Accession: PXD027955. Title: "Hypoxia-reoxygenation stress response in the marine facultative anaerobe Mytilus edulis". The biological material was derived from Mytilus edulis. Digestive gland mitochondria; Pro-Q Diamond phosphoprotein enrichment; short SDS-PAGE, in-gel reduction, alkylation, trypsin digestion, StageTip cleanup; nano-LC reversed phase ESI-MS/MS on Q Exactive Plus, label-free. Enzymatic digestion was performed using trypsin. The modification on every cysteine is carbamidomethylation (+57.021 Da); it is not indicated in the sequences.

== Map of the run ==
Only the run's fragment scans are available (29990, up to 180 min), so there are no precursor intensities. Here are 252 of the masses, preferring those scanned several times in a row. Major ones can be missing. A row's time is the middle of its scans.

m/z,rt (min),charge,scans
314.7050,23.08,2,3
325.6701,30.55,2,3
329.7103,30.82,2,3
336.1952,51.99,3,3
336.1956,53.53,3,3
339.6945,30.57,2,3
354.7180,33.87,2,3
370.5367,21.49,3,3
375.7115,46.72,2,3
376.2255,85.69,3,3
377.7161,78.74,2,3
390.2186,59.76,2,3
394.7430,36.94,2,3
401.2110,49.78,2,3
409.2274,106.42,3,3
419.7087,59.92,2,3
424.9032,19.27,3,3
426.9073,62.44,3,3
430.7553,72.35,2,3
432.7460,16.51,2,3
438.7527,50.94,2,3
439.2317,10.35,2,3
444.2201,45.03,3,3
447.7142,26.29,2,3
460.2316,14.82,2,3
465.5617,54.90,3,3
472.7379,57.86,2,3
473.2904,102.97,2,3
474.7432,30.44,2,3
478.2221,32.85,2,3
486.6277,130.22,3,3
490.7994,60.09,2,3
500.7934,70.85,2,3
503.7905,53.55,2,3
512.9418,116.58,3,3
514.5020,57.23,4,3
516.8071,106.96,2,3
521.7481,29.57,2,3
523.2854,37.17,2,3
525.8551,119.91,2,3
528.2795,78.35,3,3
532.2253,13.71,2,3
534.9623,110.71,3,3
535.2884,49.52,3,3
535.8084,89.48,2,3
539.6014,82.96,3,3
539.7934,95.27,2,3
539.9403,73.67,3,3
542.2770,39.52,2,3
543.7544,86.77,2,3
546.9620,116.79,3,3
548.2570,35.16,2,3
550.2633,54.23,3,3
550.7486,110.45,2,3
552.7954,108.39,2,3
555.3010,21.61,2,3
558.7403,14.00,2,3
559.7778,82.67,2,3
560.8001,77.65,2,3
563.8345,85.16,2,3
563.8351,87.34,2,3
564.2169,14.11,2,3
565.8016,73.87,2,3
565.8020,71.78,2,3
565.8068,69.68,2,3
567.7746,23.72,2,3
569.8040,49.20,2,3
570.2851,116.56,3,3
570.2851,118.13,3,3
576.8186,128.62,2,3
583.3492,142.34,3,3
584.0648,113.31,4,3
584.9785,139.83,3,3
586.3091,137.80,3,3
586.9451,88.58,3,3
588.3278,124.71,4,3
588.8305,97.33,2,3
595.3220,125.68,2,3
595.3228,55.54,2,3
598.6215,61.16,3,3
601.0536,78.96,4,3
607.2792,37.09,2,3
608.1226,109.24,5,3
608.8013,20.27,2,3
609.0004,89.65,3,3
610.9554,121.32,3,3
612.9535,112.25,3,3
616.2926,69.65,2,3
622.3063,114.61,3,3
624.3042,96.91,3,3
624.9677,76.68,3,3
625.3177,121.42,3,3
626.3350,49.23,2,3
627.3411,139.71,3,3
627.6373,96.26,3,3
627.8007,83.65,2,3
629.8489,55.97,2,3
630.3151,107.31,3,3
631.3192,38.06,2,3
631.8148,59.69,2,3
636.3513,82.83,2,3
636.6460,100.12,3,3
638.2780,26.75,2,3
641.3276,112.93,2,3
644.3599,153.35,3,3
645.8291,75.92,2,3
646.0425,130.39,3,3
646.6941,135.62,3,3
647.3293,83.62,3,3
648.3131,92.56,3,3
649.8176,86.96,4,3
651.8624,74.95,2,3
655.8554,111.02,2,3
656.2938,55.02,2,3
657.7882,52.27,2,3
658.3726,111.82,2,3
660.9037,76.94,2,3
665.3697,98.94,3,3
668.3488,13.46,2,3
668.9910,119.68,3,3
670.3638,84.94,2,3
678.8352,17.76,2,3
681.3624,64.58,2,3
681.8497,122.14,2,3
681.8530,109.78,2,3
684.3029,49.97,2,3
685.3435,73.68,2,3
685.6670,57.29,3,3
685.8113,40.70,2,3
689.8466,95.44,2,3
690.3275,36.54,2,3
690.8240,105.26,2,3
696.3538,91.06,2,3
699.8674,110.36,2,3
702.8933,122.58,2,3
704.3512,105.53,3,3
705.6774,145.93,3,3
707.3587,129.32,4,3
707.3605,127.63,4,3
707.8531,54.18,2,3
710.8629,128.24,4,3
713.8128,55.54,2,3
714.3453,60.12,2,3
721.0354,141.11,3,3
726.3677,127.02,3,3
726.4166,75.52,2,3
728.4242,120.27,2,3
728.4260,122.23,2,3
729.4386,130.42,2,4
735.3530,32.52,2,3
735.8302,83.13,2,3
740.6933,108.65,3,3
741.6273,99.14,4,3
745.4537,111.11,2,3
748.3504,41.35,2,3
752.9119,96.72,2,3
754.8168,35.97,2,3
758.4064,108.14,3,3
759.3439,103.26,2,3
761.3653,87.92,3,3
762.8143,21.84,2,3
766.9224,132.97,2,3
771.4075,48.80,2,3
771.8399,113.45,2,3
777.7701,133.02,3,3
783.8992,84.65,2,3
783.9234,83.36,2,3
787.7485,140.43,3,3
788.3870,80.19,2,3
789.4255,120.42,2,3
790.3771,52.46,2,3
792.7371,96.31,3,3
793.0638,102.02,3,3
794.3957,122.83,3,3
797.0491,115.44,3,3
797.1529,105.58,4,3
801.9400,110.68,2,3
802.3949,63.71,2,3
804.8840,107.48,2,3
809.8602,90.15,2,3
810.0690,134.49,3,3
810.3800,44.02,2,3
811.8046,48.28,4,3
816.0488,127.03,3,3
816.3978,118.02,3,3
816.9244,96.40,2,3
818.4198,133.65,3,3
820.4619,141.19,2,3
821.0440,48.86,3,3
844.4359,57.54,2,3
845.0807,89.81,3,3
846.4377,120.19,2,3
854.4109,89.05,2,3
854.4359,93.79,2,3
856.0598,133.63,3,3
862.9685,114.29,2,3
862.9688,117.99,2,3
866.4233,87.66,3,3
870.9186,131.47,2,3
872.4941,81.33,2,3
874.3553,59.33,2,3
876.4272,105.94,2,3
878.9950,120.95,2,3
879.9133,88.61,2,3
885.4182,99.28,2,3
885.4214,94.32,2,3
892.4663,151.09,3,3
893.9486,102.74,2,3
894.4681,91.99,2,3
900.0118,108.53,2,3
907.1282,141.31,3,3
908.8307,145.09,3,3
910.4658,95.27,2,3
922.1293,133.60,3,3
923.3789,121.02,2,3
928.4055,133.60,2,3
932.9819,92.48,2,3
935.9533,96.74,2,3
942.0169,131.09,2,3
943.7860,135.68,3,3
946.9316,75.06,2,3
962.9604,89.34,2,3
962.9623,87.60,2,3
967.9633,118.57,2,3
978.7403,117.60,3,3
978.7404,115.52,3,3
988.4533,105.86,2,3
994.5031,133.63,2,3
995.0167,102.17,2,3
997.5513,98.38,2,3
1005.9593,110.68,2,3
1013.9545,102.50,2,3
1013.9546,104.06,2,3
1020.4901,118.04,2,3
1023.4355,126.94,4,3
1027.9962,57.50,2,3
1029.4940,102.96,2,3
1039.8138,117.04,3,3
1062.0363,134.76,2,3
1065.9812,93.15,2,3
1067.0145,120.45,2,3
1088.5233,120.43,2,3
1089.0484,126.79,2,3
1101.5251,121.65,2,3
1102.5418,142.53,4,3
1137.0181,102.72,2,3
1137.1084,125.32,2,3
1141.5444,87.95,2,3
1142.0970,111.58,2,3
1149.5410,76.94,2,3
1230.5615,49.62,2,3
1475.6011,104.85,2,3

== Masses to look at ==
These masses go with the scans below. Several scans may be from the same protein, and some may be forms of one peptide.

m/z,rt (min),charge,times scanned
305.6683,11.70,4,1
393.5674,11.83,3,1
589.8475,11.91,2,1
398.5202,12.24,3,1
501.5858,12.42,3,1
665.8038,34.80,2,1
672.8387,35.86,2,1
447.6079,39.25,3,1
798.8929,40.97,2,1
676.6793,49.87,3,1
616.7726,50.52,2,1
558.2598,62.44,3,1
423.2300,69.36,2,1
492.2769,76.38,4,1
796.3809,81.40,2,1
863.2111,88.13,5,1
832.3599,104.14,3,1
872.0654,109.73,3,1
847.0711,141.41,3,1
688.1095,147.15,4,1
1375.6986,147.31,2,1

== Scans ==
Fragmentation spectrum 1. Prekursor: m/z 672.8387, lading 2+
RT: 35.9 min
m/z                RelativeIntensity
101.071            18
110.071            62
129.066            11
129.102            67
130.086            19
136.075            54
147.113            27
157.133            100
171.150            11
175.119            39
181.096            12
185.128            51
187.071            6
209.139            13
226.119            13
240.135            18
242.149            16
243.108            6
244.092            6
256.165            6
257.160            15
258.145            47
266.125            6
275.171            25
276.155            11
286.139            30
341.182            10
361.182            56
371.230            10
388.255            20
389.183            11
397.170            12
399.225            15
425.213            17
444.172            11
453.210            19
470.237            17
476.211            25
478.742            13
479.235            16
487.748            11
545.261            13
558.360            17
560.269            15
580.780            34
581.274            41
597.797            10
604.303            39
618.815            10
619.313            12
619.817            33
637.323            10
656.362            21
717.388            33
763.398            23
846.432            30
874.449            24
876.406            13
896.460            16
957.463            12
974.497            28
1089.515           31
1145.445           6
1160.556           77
Best hit: AIADQEIKDGER
Confidence: almost certain, 99%
Protein: Coatomer subunit beta' (MEDL_13517, A0A8S3QQF2)
Assigned peaks: 157.133 [a2]; 1160.556 [y10]; 361.182 [y3]; 185.128 [b2]; 175.119 [y1]; 604.303 [y5]; 580.780 [y10++]; 717.388 [y6]; 1089.515 [y9]; 846.432 [y7]; 974.497 [y8]; 476.211 [y4]; 101.071 [imm(Q)]; 479.235 [y8-NH3++]; 478.742 [y8-H2O++]; 545.261 [y9++]; 957.463 [y8-NH3]; 444.172 [ADQE internal]; 487.748 [y8++]; 637.323 [y11++]; 371.230 [EIK internal]; 187.071 [AD internal]; 256.165 [b3]; 244.092 [DQ internal]

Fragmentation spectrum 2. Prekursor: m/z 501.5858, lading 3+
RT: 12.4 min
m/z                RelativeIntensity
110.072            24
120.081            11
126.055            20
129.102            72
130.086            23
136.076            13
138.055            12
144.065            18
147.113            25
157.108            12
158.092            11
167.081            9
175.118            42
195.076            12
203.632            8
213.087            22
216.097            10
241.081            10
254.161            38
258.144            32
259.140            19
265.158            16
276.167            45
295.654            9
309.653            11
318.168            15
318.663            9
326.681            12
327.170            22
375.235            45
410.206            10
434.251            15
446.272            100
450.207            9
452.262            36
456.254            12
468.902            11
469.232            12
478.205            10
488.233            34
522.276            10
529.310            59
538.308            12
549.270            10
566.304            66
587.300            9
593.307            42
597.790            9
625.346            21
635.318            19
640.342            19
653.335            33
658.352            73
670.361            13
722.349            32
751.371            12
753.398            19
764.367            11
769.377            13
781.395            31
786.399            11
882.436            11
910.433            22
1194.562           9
Best hit: RPPTNSQEM(+15.99)AVTR
Confidence: almost certain, 99%
Protein: Pleckstrin homology domain-containing family A member 1 (MEDL_1645, A0A8S3PTU4)
Assigned peaks: 446.272 [y4]; 658.352 [y6-CH4SO]; 566.304 [b5]; 529.310 [y5-CH4SO]; 375.235 [y3]; 276.167 [y2]; 175.118 [y1]; 593.307 [y5]; 254.161 [b2]; 452.262 [b4]; 653.335 [b6]; 722.349 [y6]; 781.395 [b7]; 910.433 [b8]; 327.170 [b6++]; 753.398 [a7]; 259.140 [y2-NH3]; 434.251 [b4-H2O]; 318.168 [b6-H2O++]; 157.108 [y1-H2O]; 538.308 [a5]; 764.367 [b7-NH3]; 158.092 [y1-NH3]; 410.206 [PPTN internal]; 216.097 [TN internal]

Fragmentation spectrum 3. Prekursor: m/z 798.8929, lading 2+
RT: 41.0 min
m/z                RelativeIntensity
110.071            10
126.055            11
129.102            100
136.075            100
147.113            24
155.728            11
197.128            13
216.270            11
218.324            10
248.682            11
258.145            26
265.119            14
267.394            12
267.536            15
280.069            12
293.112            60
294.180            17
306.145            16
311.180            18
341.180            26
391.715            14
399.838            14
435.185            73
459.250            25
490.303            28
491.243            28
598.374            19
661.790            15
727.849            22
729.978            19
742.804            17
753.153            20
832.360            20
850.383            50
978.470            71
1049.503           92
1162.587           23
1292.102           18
Best hit: AAYEIAKETESEQK
Confidence: almost certain, 99%
Protein: Coatomer subunit beta' (MEDL_13517, A0A8S3QQF2)
Assigned peaks: 136.075 [imm(Y)]; 129.102 [y1-H2O]; 1049.503 [y9]; 435.185 [b4]; 978.470 [y8]; 293.112 [YE internal]; 850.383 [y7]; 491.243 [y4]; 258.145 [y2-NH3]; 147.113 [y1]; 1162.587 [y10]; 727.849 [y12++]; 832.360 [y7-H2O]; 306.145 [b3]; 265.119 [YE-CO internal]

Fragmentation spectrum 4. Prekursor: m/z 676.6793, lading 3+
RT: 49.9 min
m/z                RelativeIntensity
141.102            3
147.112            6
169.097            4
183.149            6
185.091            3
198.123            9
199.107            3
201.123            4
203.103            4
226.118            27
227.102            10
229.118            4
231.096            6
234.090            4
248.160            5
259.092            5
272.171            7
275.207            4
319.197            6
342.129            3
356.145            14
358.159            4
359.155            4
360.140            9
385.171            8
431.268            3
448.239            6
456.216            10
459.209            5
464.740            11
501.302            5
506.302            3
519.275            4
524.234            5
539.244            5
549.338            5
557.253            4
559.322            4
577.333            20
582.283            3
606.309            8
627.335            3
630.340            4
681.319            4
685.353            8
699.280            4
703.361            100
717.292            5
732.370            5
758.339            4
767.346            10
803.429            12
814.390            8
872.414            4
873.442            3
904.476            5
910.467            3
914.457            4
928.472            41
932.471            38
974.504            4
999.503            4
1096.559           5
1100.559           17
Best hit: KLTYAPEEPAPQPSAEATK
Confidence: almost certain, 99%
Protein: ARRB (MEDL_37092, A0A8S3SSM3)
Assigned peaks: 703.361 [y7]; 928.472 [y9]; 932.471 [b8]; 226.118 [PQ internal]; 577.333 [b5]; 1100.559 [b10]; 356.145 [PEE internal]; 803.429 [b7]; 464.740 [y9++]; 227.102 [PE internal]; 198.123 [PQ-CO internal]; 685.353 [y7-H2O]; 814.390 [y8-NH3]; 606.309 [y6]; 385.171 [PSAE internal]; 231.096 [EE-CO internal]; 448.239 [y4]; 147.112 [y1]; 319.197 [y3]; 549.338 [a5]; 524.234 [PEEPA internal]; 259.092 [EE internal]; 904.476 [a8]; 248.160 [y2]; 1096.559 [y11]; 999.503 [y10]; 559.322 [b5-H2O]; 169.097 [AP internal]; 557.253 [PSAEAT internal]; 914.457 [b8-H2O]; 519.275 [y5]; 359.155 [SAEA internal]; 199.107 [PE-CO internal]; 185.091 [PS internal]; 141.102 [AP-CO internal]; 506.302 [b4]; 910.467 [y9-H2O]

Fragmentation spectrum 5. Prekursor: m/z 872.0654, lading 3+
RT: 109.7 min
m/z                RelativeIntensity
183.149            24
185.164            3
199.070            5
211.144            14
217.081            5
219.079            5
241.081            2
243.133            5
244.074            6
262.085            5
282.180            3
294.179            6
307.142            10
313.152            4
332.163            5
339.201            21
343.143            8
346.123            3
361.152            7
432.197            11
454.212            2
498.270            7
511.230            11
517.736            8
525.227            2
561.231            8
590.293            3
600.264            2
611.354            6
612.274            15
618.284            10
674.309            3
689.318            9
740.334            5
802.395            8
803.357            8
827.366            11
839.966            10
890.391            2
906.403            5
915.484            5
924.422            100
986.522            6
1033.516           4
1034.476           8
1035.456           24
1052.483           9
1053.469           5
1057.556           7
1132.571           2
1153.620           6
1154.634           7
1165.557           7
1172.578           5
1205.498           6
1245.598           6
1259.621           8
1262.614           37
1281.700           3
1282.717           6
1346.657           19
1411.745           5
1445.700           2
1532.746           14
Best hit: CTVAELESEEGFPIQPSQTGFCK
Confidence: almost certain, 99%
Protein: ARRB (MEDL_37092, A0A8S3SSM3)
Assigned peaks: 924.422 [y8]; 1262.614 [y11]; 1035.456 [y9-NH3]; 183.149 [PI-CO internal]; 339.201 [PIQ internal]; 612.274 [y5]; 211.144 [PI internal]; 827.366 [y7]; 432.197 [b4]; 511.230 [y4]; 618.284 [PSQTGF internal]; 307.142 [y2]; 1052.483 [y9]; 343.143 [b3-H2O]; 517.736 [y9-H2O++]; 561.231 [b5]; 1034.476 [y9-H2O]; 803.357 [b7]; 1165.557 [y10]; 361.152 [b3]; 1205.498 [b11]; 244.074 [b2-H2O]; 1245.598 [y11-NH3]; 906.403 [y16++]; 217.081 [ES internal]; 262.085 [b2]; 199.070 [ES-H2O internal]; 243.133 [EL internal]; 740.334 [y6]; 313.152 [QPS internal]; 674.309 [b6]; 346.123 [ESE internal]; 890.391 [b8]; 454.212 [y3]

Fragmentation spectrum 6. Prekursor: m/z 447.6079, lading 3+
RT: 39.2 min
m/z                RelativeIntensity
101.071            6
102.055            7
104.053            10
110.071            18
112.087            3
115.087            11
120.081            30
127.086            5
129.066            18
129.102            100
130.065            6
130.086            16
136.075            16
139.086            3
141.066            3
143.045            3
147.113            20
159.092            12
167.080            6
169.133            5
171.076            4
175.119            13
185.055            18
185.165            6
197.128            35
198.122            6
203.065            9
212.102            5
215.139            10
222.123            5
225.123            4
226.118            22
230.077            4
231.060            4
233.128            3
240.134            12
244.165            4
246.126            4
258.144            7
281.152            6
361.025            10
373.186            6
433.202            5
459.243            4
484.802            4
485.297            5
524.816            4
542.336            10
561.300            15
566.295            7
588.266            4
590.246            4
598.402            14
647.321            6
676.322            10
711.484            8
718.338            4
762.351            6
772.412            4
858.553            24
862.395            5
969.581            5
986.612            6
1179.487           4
Best hit: EKPQFIVRPVK
Confidence: almost certain, 99%
Protein: NRCAM (MEDL_67310, A0A8S3VFB3)
Assigned peaks: 129.102 [y1-H2O]; 120.081 [imm(F)]; 858.553 [y7]; 147.113 [y1]; 130.086 [y1-NH3]; 598.402 [y5]; 240.134 [b2-H2O]; 542.336 [y9++]; 711.484 [y6]; 102.055 [a1]; 258.144 [b2]; 986.612 [y8]; 101.071 [imm(Q)]; 373.186 [PQF internal]; 485.297 [y8-NH3++]; 969.581 [y8-NH3]; 112.087 [imm(R-NH3)]; 233.128 [b4-H2O++]

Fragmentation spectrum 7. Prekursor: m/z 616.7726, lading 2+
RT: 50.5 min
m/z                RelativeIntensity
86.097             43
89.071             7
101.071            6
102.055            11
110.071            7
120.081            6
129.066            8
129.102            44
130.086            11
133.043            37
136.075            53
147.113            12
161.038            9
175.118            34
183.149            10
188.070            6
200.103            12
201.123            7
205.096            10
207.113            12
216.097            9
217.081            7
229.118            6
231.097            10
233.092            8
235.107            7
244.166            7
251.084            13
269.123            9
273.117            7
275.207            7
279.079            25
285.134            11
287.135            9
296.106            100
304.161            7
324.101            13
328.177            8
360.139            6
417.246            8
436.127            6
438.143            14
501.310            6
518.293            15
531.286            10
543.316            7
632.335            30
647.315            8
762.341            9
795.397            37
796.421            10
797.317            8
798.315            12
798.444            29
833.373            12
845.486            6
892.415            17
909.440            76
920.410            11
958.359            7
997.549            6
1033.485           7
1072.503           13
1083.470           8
Best hit: CYNYNTLER
Confidence: almost certain, 99%
Protein: Coatomer subunit beta' (MEDL_13517, A0A8S3QQF2)
Assigned peaks: 296.106 [a2]; 909.440 [y7]; 136.075 [imm(Y)]; 86.097 [imm(L/I)]; 133.043 [a1]; 795.397 [y6]; 175.118 [y1]; 632.335 [y5]; 892.415 [y7-NH3]; 518.293 [y4]; 438.143 [b3]; 1072.503 [y8]; 324.101 [b2]; 102.055 [imm(E)]; 216.097 [NT internal]; 287.135 [y2-NH3]; 417.246 [y3]; 304.161 [y2]

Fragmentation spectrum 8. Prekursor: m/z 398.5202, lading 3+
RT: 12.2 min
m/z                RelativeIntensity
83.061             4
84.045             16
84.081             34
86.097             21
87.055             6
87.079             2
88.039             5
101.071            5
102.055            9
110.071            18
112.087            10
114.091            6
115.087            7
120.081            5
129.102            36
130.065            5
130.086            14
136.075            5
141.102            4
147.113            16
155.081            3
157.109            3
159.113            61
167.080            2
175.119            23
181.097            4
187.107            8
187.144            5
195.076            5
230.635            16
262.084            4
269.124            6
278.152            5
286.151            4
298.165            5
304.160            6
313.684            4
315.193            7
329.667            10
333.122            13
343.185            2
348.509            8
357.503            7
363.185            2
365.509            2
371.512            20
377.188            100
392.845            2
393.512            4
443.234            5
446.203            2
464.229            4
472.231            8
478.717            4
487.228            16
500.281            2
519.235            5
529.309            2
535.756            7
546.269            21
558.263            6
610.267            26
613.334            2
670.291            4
Best hit: unknown

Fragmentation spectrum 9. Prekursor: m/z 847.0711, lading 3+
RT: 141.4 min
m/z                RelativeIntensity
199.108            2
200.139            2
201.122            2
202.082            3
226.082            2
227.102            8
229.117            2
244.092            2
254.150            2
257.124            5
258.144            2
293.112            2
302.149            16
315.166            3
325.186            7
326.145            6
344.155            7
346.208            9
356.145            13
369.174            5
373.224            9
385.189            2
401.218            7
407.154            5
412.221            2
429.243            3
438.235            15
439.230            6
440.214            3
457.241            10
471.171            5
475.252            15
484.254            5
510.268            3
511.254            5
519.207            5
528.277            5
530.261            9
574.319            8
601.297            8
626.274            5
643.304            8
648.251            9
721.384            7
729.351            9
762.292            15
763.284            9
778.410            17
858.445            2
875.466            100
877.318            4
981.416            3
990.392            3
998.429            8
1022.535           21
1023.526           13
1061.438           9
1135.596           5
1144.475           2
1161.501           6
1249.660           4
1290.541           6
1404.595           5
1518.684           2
Best hit: AANSLADPEEYENLFPGFVEAQK
Confidence: almost certain, 99%
Protein: Coatomer subunit beta' (MEDL_13517, A0A8S3QQF2)
Assigned peaks: 875.466 [y8]; 1022.535 [y9]; 778.410 [y7]; 302.149 [FPG internal]; 475.252 [y4]; 438.235 [y8++]; 762.292 [PEEYEN internal]; 356.145 [PEE internal]; 457.241 [b5]; 648.251 [PEEYE internal]; 346.208 [y3]; 530.261 [PGFVE internal]; 643.304 [b7]; 998.429 [b10]; 227.102 [PE internal]; 574.319 [y5]; 601.297 [PGFVEA internal]; 401.218 [PGFV internal]; 721.384 [y6]; 344.155 [b4]; 326.145 [b4-H2O]; 1290.541 [b12]; 1161.501 [b11]; 439.230 [b5-H2O]; 407.154 [YEN internal]; 1404.595 [b13]; 626.274 [b7-NH3]; 511.254 [b6-NH3]; 471.171 [DPEE internal]; 519.207 [PEEY internal]; 257.124 [b3]; 528.277 [b6]; 1135.596 [y10]; 1249.660 [y11]; 315.166 [NSL internal]; 510.268 [b6-H2O]; 440.214 [b5-NH3]; 202.082 [NS internal]; 981.416 [b10-NH3]; 429.243 [a5]; 1144.475 [b11-NH3]; 244.092 [EN internal]; 201.122 [SL internal]; 229.117 [VE internal]; 258.144 [y2-NH3]; 199.108 [PE-CO internal]; 293.112 [EY internal]; 858.445 [y8-NH3]; 226.082 [EN-H2O internal]

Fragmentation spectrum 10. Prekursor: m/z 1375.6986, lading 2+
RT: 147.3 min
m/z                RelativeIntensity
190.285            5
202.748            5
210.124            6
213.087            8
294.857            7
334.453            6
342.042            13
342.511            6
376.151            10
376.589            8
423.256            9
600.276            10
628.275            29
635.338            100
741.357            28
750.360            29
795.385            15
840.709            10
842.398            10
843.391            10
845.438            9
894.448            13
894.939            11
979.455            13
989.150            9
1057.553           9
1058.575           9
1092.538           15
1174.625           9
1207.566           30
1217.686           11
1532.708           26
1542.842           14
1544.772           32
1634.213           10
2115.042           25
Best hit: DFIDHITHIDPIDGVVLVDPDYLK via the M+1 peak
Confidence: highly likely, 90%
Protein: ARRB (MEDL_37092, A0A8S3SSM3)
Assigned peaks: 635.338 [y5]; 1207.566 [b10]; 628.275 [b5]; 750.360 [y6]; 741.357 [b6]; 1532.708 [b13]; 2115.042 [b19]; 1092.538 [b9]; 795.385 [b14++]; 1542.842 [y14]; 979.455 [b8]; 894.448 [b16++]; 1217.686 [y11]; 600.276 [a5]; 842.398 [b7]; 376.151 [PDY internal]; 423.256 [y3]; 213.087 [DP internal]

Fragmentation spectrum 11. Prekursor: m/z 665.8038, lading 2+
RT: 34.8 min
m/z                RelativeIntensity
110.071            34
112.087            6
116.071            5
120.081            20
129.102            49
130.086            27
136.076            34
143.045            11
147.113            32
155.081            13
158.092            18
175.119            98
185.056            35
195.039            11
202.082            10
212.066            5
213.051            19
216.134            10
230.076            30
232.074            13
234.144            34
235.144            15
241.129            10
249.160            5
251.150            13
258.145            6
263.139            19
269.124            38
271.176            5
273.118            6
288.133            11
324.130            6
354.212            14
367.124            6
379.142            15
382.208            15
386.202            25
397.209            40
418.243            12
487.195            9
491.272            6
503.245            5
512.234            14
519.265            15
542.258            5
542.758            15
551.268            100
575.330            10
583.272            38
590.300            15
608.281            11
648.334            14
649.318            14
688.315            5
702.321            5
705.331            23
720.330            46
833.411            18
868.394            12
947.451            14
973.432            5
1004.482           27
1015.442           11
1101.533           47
Best hit: DNPGNLHADYSK
Confidence: almost certain, 99%
Protein: Pleckstrin homology domain-containing family A member 1 (MEDL_1645, A0A8S3PTU4)
Assigned peaks: 551.268 [y10++]; 129.102 [y1-H2O]; 1101.533 [y10]; 720.330 [y6]; 397.209 [y3]; 583.272 [y5]; 269.124 [NPG internal]; 234.144 [y2]; 136.076 [imm(Y)]; 110.071 [imm(H)]; 147.113 [y1]; 230.076 [b2]; 130.086 [y1-NH3]; 1004.482 [y9]; 213.051 [b2-NH3]; 833.411 [y7]; 519.265 [PGNLH internal]; 542.758 [y10-NH3++]; 590.300 [PGNLHA internal]; 382.208 [PGNL internal]; 512.234 [y4]; 947.451 [y8]; 251.150 [LH internal]; 155.081 [PG internal]; 608.281 [y11++]; 202.082 [a2]; 216.134 [y2-H2O]; 487.195 [HADY internal]; 367.124 [b4-NH3]; 324.130 [HAD internal]; 212.066 [b2-H2O]; 702.321 [y6-H2O]; 542.258 [y10-H2O++]

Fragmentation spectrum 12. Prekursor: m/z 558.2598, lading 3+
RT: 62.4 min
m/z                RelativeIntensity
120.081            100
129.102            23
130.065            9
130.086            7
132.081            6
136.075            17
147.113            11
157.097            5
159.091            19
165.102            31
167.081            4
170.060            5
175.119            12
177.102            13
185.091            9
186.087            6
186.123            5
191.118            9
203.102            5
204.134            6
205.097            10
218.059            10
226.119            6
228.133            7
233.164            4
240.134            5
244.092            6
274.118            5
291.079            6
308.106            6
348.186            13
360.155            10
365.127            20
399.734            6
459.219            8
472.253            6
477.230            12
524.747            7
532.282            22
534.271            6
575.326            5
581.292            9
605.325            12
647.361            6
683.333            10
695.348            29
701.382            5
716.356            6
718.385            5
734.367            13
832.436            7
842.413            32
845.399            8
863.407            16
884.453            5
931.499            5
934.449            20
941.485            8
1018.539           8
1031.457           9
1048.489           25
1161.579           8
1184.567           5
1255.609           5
Best hit: FCGFLNAEEKEGSGK
Confidence: almost certain, 99%
Protein: Pleckstrin homology domain-containing family A member 1 (MEDL_1645, A0A8S3PTU4)
Assigned peaks: 120.081 [imm(F)]; 1048.489 [y10]; 129.102 [y1-H2O]; 934.449 [y9]; 365.127 [b3]; 863.407 [y8]; 734.367 [y7]; 348.186 [y4]; 177.102 [GF-CO internal]; 477.230 [y5]; 605.325 [y6]; 147.113 [y1]; 683.333 [y13++]; 218.059 [CG internal]; 205.097 [GF internal]; 581.292 [y11++]; 1031.457 [y10-NH3]; 459.219 [y5-H2O]; 1161.579 [y11]; 845.399 [y8-H2O]; 130.086 [y1-NH3]; 524.747 [y10++]; 228.133 [LN internal]; 186.087 [NA internal]; 204.134 [y2]; 308.106 [b2]; 716.356 [y7-H2O]; 186.123 [y2-H2O]

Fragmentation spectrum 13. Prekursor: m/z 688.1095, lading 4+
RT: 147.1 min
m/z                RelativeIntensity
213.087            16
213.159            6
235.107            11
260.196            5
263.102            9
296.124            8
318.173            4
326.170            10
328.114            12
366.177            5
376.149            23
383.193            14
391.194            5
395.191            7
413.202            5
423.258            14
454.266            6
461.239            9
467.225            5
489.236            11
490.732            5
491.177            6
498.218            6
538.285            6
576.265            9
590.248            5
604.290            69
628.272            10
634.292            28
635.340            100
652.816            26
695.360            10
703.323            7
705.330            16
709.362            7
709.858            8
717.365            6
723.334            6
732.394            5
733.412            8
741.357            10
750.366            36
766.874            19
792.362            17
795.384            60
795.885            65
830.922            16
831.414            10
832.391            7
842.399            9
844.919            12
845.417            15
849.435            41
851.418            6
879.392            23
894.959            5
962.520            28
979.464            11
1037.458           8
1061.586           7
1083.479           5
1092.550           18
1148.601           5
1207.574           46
Best hit: DFIDHITHIDPIDGVVLVDPDYLK
Confidence: almost certain, 99%
Protein: ARRB (MEDL_37092, A0A8S3SSM3)
Assigned peaks: 635.340 [y5]; 604.290 [b10++]; 795.885 [b14++ iso1]; 795.384 [b14++]; 1207.574 [b10]; 849.435 [y7]; 750.366 [y6]; 962.520 [y8]; 652.816 [b11++]; 376.149 [PDY internal]; 766.874 [b13++]; 1092.550 [b9]; 213.087 [DP internal]; 845.417 [b15++ iso1]; 423.258 [y3]; 383.193 [PIDG internal]; 844.919 [b15++]; 328.114 [DPD internal]; 979.464 [b8]; 235.107 [a2]; 489.236 [PDYL internal]; 628.272 [b5]; 326.170 [IDP internal]; 741.357 [b6]; 842.399 [b7]; 263.102 [b2]; 709.858 [b12++ iso1]; 709.362 [b12++]; 1061.586 [y9]; 491.177 [DPDY internal]; 538.285 [y4]; 213.159 [VL internal]; 467.225 [DHIT internal]; 366.177 [IDH internal]; 260.196 [y2]; 318.173 [y5++]

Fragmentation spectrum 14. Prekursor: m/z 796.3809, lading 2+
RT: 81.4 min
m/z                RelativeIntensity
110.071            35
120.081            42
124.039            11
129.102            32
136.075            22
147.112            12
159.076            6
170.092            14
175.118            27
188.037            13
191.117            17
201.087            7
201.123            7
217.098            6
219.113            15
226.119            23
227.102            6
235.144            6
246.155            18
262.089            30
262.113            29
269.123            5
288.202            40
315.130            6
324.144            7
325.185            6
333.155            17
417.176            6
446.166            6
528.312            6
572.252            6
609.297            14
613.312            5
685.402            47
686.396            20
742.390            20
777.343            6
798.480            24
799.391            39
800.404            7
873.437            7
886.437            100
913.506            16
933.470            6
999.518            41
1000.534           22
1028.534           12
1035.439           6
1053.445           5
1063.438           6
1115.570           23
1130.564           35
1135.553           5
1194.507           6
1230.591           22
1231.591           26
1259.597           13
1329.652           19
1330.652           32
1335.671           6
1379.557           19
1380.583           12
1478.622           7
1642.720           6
Best hit: FNAEMISGPQNDLR
Confidence: almost certain, 99%
Protein: non-specific protein-tyrosine kinase (MEDL_1664, A0A8S3PQR1)
Assigned peaks: 886.437 [y8]; 120.081 [imm(F)]; 999.518 [y9]; 288.202 [y2]; 799.391 [y7]; 1130.564 [y10]; 1330.652 [y12]; 175.118 [y1]; 742.390 [y6]; 333.155 [b3]; 1259.597 [y11]; 446.166 [NAEM internal]; 315.130 [NAE internal]

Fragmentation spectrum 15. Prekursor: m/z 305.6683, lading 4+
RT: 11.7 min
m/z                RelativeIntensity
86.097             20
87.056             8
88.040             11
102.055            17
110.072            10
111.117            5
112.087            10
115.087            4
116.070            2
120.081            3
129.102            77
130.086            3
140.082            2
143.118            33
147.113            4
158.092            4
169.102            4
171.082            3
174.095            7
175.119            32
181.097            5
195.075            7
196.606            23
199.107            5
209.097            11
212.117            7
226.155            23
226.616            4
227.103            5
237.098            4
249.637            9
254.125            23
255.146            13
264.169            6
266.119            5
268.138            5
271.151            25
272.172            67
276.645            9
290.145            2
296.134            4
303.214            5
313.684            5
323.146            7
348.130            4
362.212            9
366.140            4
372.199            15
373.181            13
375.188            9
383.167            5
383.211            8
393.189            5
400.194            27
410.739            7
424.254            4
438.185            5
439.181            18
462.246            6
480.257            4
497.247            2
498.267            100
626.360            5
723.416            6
Best hit: NREPPKPEPR
Confidence: almost certain, 99%
Protein: non-specific protein-tyrosine kinase (MEDL_1664, A0A8S3PQR1)
Assigned peaks: 498.267 [y4]; 272.172 [y2]; 175.119 [y1]; 400.194 [b3]; 271.151 [b2]; 226.155 [PK internal]; 254.125 [b2-NH3]; 102.055 [imm(E)]; 372.199 [a3]; 255.146 [y2-NH3]; 112.087 [imm(R-NH3)]; 362.212 [y6++]; 249.637 [y4++]; 87.056 [a1]; 410.739 [y7++]; 723.416 [y6]; 383.167 [b3-NH3]; 227.103 [EP internal]; 626.360 [y5]; 199.107 [EP-CO internal]; 313.684 [y5++]; 158.092 [y1-NH3]; 480.257 [y4-H2O]; 497.247 [b4]

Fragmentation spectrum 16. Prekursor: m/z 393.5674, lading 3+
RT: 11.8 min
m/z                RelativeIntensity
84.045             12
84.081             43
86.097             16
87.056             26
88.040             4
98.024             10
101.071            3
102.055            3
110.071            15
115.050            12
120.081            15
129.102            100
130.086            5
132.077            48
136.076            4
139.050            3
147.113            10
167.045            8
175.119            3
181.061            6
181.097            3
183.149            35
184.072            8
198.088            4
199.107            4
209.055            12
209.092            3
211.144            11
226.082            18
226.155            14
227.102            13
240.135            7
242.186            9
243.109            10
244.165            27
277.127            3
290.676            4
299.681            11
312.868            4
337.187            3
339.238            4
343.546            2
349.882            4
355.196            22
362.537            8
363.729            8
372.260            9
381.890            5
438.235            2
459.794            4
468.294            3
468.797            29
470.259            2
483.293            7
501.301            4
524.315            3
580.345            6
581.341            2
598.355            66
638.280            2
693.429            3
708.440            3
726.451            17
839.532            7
Best hit: NQPLKPEKPK
Confidence: almost certain, 99%
Protein: Ubiquitin domain-containing protein 1,Ubiquitin domain-containing protein 2 (MEDL_60501, A0A8S3V4E0)
Assigned peaks: 129.102 [y1-H2O]; 598.355 [y5]; 84.081 [imm(K-NH3)]; 468.797 [y8++]; 244.165 [y2]; 87.056 [a1]; 355.196 [KPE internal]; 226.082 [b2-NH3]; 726.451 [y6]; 86.097 [imm(L/I)]; 226.155 [y2-H2O]; 84.045 [imm(E-H2O)]; 299.681 [y5++]; 243.109 [b2]; 147.113 [y1]; 372.260 [y3]; 363.729 [y6++]; 483.293 [y4-H2O]; 839.532 [y7]; 580.345 [y5-H2O]; 130.086 [y1-NH3]; 501.301 [y4]; 290.676 [y5-H2O++]; 339.238 [PLK internal]; 459.794 [y8-H2O++]; 312.868 [y8+++]; 101.071 [imm(Q)]; 693.429 [PLKPEK internal]; 524.315 [y9-NH3++]; 708.440 [y6-H2O]; 102.055 [imm(E)]; 337.187 [KPE-H2O internal]; 581.341 [b5]

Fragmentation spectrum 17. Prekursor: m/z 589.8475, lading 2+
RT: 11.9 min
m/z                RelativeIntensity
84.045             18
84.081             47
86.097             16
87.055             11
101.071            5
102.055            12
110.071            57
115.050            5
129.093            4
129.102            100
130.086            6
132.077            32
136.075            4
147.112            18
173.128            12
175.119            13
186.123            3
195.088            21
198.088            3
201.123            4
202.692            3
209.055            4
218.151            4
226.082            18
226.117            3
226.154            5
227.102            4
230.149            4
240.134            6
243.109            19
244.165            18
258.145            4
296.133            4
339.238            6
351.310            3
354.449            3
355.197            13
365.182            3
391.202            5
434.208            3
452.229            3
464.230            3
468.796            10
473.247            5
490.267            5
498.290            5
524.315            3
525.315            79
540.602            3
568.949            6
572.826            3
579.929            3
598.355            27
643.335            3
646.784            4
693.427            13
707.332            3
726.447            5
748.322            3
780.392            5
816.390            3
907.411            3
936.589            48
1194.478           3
Same neutral mass as scan 16, at another charge and at about the same time. Shared peaks include scan 16's b2, y1, y2, y5, y6 and y8++.
Best hit: NQPLKPEKPK
Confidence: almost certain, 99%
Protein: Ubiquitin domain-containing protein 1,Ubiquitin domain-containing protein 2 (MEDL_60501, A0A8S3V4E0)
Assigned peaks: 129.102 [y1-H2O]; 936.589 [y8]; 84.081 [imm(K-NH3)]; 598.355 [y5]; 243.109 [b2]; 147.112 [y1]; 226.082 [b2-NH3]; 84.045 [imm(E-H2O)]; 244.165 [y2]; 86.097 [imm(L/I)]; 355.197 [KPE internal]; 693.427 [PLKPEK internal]; 102.055 [imm(E)]; 87.055 [a1]; 468.796 [y8++]; 130.086 [y1-NH3]; 339.238 [PLK internal]; 226.154 [y2-H2O]; 726.447 [y6]; 101.071 [imm(Q)]; 524.315 [y9-NH3++]

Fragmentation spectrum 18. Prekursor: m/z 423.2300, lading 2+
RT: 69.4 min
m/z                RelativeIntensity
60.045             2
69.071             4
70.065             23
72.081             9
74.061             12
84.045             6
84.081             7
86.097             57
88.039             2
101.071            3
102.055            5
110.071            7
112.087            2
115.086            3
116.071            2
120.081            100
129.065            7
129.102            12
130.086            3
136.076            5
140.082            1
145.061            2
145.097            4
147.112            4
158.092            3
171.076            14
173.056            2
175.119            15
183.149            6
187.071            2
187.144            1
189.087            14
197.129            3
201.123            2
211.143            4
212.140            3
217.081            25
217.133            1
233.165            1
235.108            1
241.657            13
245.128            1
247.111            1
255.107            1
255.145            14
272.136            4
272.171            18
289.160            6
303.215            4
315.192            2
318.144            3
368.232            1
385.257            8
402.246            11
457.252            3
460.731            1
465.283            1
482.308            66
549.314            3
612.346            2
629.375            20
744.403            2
Best hit: TDFPLPR
Confidence: almost certain, 99%
Protein: non-specific protein-tyrosine kinase (MEDL_1664, A0A8S3PQR1)
Assigned peaks: 120.081 [imm(F)]; 482.308 [y4]; 86.097 [imm(L/I)]; 217.081 [b2]; 70.065 [imm(P)]; 629.375 [y5]; 272.171 [y2]; 175.119 [y1]; 255.145 [y2-NH3]; 189.087 [a2]; 241.657 [y4++]; 74.061 [a1]; 385.257 [y3]; 183.149 [PL-CO internal]; 211.143 [PL internal]; 158.092 [y1-NH3]; 112.087 [imm(R-NH3)]; 744.403 [y6]; 315.192 [y5++]; 612.346 [y5-NH3]; 88.039 [imm(D)]; 465.283 [y4-NH3]; 245.128 [FP internal]; 217.133 [FP-CO internal]; 368.232 [y3-NH3]

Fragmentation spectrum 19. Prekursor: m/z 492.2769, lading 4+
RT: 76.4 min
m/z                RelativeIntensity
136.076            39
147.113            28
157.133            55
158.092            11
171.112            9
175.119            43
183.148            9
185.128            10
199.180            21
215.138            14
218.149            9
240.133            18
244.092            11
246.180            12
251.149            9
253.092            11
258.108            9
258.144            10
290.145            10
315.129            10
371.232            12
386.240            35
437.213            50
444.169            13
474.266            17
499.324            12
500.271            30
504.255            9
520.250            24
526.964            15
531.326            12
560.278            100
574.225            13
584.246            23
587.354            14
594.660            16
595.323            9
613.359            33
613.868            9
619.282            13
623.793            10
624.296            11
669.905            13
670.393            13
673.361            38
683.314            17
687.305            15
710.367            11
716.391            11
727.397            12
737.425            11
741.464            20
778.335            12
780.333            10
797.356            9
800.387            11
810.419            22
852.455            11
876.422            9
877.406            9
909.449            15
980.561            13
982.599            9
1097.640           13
Against scan 1, this peptide measures about 621.42 Da heavier. Recurring here: scan 1's b2. Shifted by that mass: that scan's y3 to 982.599 (y9 here), y4 to 1097.640 (y10 here).
Best hit: AIADQEIKDGERLPLAVK
Confidence: highly likely, 90%
Protein: Coatomer subunit beta' (MEDL_13517, A0A8S3QQF2)
Assigned peaks: 157.133 [a2]; 613.359 [y11++]; 147.113 [y1]; 594.660 [y16+++]; 669.905 [y12++]; 1097.640 [y10]; 246.180 [y2]; 185.128 [b2]; 982.599 [y9]

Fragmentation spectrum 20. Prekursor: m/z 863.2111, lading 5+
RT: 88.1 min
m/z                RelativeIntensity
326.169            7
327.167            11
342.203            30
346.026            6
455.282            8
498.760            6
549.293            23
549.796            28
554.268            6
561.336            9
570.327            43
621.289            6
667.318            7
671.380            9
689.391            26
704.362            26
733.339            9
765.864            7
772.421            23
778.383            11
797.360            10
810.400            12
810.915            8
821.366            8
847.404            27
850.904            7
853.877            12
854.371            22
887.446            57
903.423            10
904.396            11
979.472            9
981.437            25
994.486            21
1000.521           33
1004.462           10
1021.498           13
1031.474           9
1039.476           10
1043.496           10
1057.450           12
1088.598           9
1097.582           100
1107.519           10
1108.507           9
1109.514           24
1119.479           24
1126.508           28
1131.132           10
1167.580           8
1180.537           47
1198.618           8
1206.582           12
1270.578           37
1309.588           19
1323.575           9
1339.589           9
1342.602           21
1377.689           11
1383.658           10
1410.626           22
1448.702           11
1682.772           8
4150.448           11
Best hit: TPSYDNRPPSYGEEVDIREPNKFDADGYPIDTTPQTPK via the M+2 peak
Confidence: about even, 55%
Protein: NRCAM (MEDL_67310, A0A8S3VFB3), if the peptide is right
Assigned peaks: 1097.582 [y10]; 887.446 [y8]; 570.327 [y5]; 1000.521 [y9]; 549.796 [y10++ iso1]; 772.421 [y7]; 549.293 [y10++]; 327.167 [TPQ internal]; 904.396 [b16++]; 797.360 [b14++]; 671.380 [y6]; 1108.507 [y20-H2O++]; 326.169 [PID internal]

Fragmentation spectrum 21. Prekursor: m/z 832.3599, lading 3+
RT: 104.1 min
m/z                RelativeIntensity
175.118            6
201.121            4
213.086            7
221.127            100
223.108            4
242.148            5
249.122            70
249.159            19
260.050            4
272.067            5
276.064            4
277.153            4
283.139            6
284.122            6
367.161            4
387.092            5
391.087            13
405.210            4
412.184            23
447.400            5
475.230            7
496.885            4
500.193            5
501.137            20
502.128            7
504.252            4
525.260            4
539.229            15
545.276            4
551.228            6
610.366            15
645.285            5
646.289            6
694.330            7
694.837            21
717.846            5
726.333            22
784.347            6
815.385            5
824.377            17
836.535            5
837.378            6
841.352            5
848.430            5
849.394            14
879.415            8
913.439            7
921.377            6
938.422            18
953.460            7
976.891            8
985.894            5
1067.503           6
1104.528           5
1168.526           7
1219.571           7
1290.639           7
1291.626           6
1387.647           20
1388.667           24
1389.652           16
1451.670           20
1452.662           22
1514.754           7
Best hit: TFYIQ(+0.98)CDDPADTDKWVNM(+15.99)MK
Confidence: about even, 45%
Not ruled out: TFYIQCDDPADTDKWVNM(+15.99)MK via the M+1 peak [less likely, 25%]; TFYIQCDDPADTDKWVNMM(+15.99)K via the M+1 peak [less likely, 20%]
Protein: Pleckstrin homology domain-containing family A member 1 (MEDL_1645, A0A8S3PTU4)
Assigned peaks for the leading candidate: 221.127 [a2]; 249.122 [b2]; 412.184 [b3]; 726.333 [y12++]; 1452.662 [y12 iso1]; 1451.670 [y12]; 249.159 [YI-CO internal]; 824.377 [y6]; 539.229 [y4]; 976.891 [y16-H2O++]; 475.230 [y4-CH4SO]; 1219.571 [y10-CH4SO]; 213.086 [DP internal]; 694.330 [y12-CH4SO++]; 1067.503 [y8]; 921.377 [y15++]; 284.122 [DPA internal]; 985.894 [y16++]; 841.352 [y14++]; 276.064 [CD internal]; 277.153 [YI internal]

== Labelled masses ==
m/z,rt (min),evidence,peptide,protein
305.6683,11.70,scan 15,NREPPKPEPR,non-specific protein-tyrosine kinase (A0A8S3PQR1)
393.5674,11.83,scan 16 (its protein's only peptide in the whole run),NQPLKPEKPK,"Ubiquitin domain-containing protein 1,Ubiquitin domain-containing protein 2 (A0A8S3V4E0) (rests on one peptide)"
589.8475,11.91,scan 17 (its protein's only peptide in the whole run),NQPLKPEKPK,"Ubiquitin domain-containing protein 1,Ubiquitin domain-containing protein 2 (A0A8S3V4E0) (rests on one peptide)"
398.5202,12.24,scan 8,no label,-
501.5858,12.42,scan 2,RPPTNSQEM(+15.99)AVTR,Pleckstrin homology domain-containing family A member 1 (A0A8S3PTU4)
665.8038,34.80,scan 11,DNPGNLHADYSK,Pleckstrin homology domain-containing family A member 1 (A0A8S3PTU4)
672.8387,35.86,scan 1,AIADQEIKDGER,Coatomer subunit beta' (A0A8S3QQF2)
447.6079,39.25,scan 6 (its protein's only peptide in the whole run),EKPQFIVRPVK,NRCAM (A0A8S3VFB3) (rests on one peptide)
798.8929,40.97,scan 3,AAYEIAKETESEQK,Coatomer subunit beta' (A0A8S3QQF2)
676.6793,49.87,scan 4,KLTYAPEEPAPQPSAEATK,ARRB (A0A8S3SSM3)
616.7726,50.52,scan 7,CYNYNTLER,Coatomer subunit beta' (A0A8S3QQF2)
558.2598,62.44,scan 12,FCGFLNAEEKEGSGK,Pleckstrin homology domain-containing family A member 1 (A0A8S3PTU4)
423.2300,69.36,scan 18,TDFPLPR,non-specific protein-tyrosine kinase (A0A8S3PQR1)
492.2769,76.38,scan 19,AIADQEIKDGERLPLAVK,Coatomer subunit beta' (A0A8S3QQF2)
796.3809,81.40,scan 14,FNAEMISGPQNDLR,non-specific protein-tyrosine kinase (A0A8S3PQR1)
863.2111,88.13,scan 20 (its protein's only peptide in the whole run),TPSYDNRPPSYGEEVDIREPNKFDADGYPIDTTPQTPK via the M+2 peak (uncertain),"NRCAM (A0A8S3VFB3), if the peptide is right (rests on one peptide)"
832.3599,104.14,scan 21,TFYIQ(+0.98)CDDPADTDKWVNM(+15.99)MK (modification uncertain),Pleckstrin homology domain-containing family A member 1 (A0A8S3PTU4)
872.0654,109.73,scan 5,CTVAELESEEGFPIQPSQTGFCK,ARRB (A0A8S3SSM3)
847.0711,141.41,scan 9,AANSLADPEEYENLFPGFVEAQK,Coatomer subunit beta' (A0A8S3QQF2)
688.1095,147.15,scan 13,DFIDHITHIDPIDGVVLVDPDYLK,ARRB (A0A8S3SSM3)
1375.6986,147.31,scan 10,DFIDHITHIDPIDGVVLVDPDYLK via the M+1 peak,ARRB (A0A8S3SSM3)

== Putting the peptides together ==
- Scans 1, 3, 7, 9 and 19: 5 peptides of Coatomer subunit beta' (MEDL_13517, A0A8S3QQF2). These scans cover residues 83-91, 290-307, 619-632 and 747-769 of its 916 residues.
- Scans 2, 11, 12 and 21: 4 peptides of Pleckstrin homology domain-containing family A member 1 (MEDL_1645, A0A8S3PTU4). These scans cover residues 10-24, 44-55, 248-267 and 291-303 of its 335 residues.
- Scans 4, 5, 10 and 13: 3 peptides of ARRB (MEDL_37092, A0A8S3SSM3). These scans cover residues 38-61, 182-200 and 263-285 of its 425 residues.
- Scans 14, 15 and 18: 3 peptides of non-specific protein-tyrosine kinase (MEDL_1664, A0A8S3PQR1). These scans cover residues 154-160, 460-473 and 651-660 of its 1434 residues.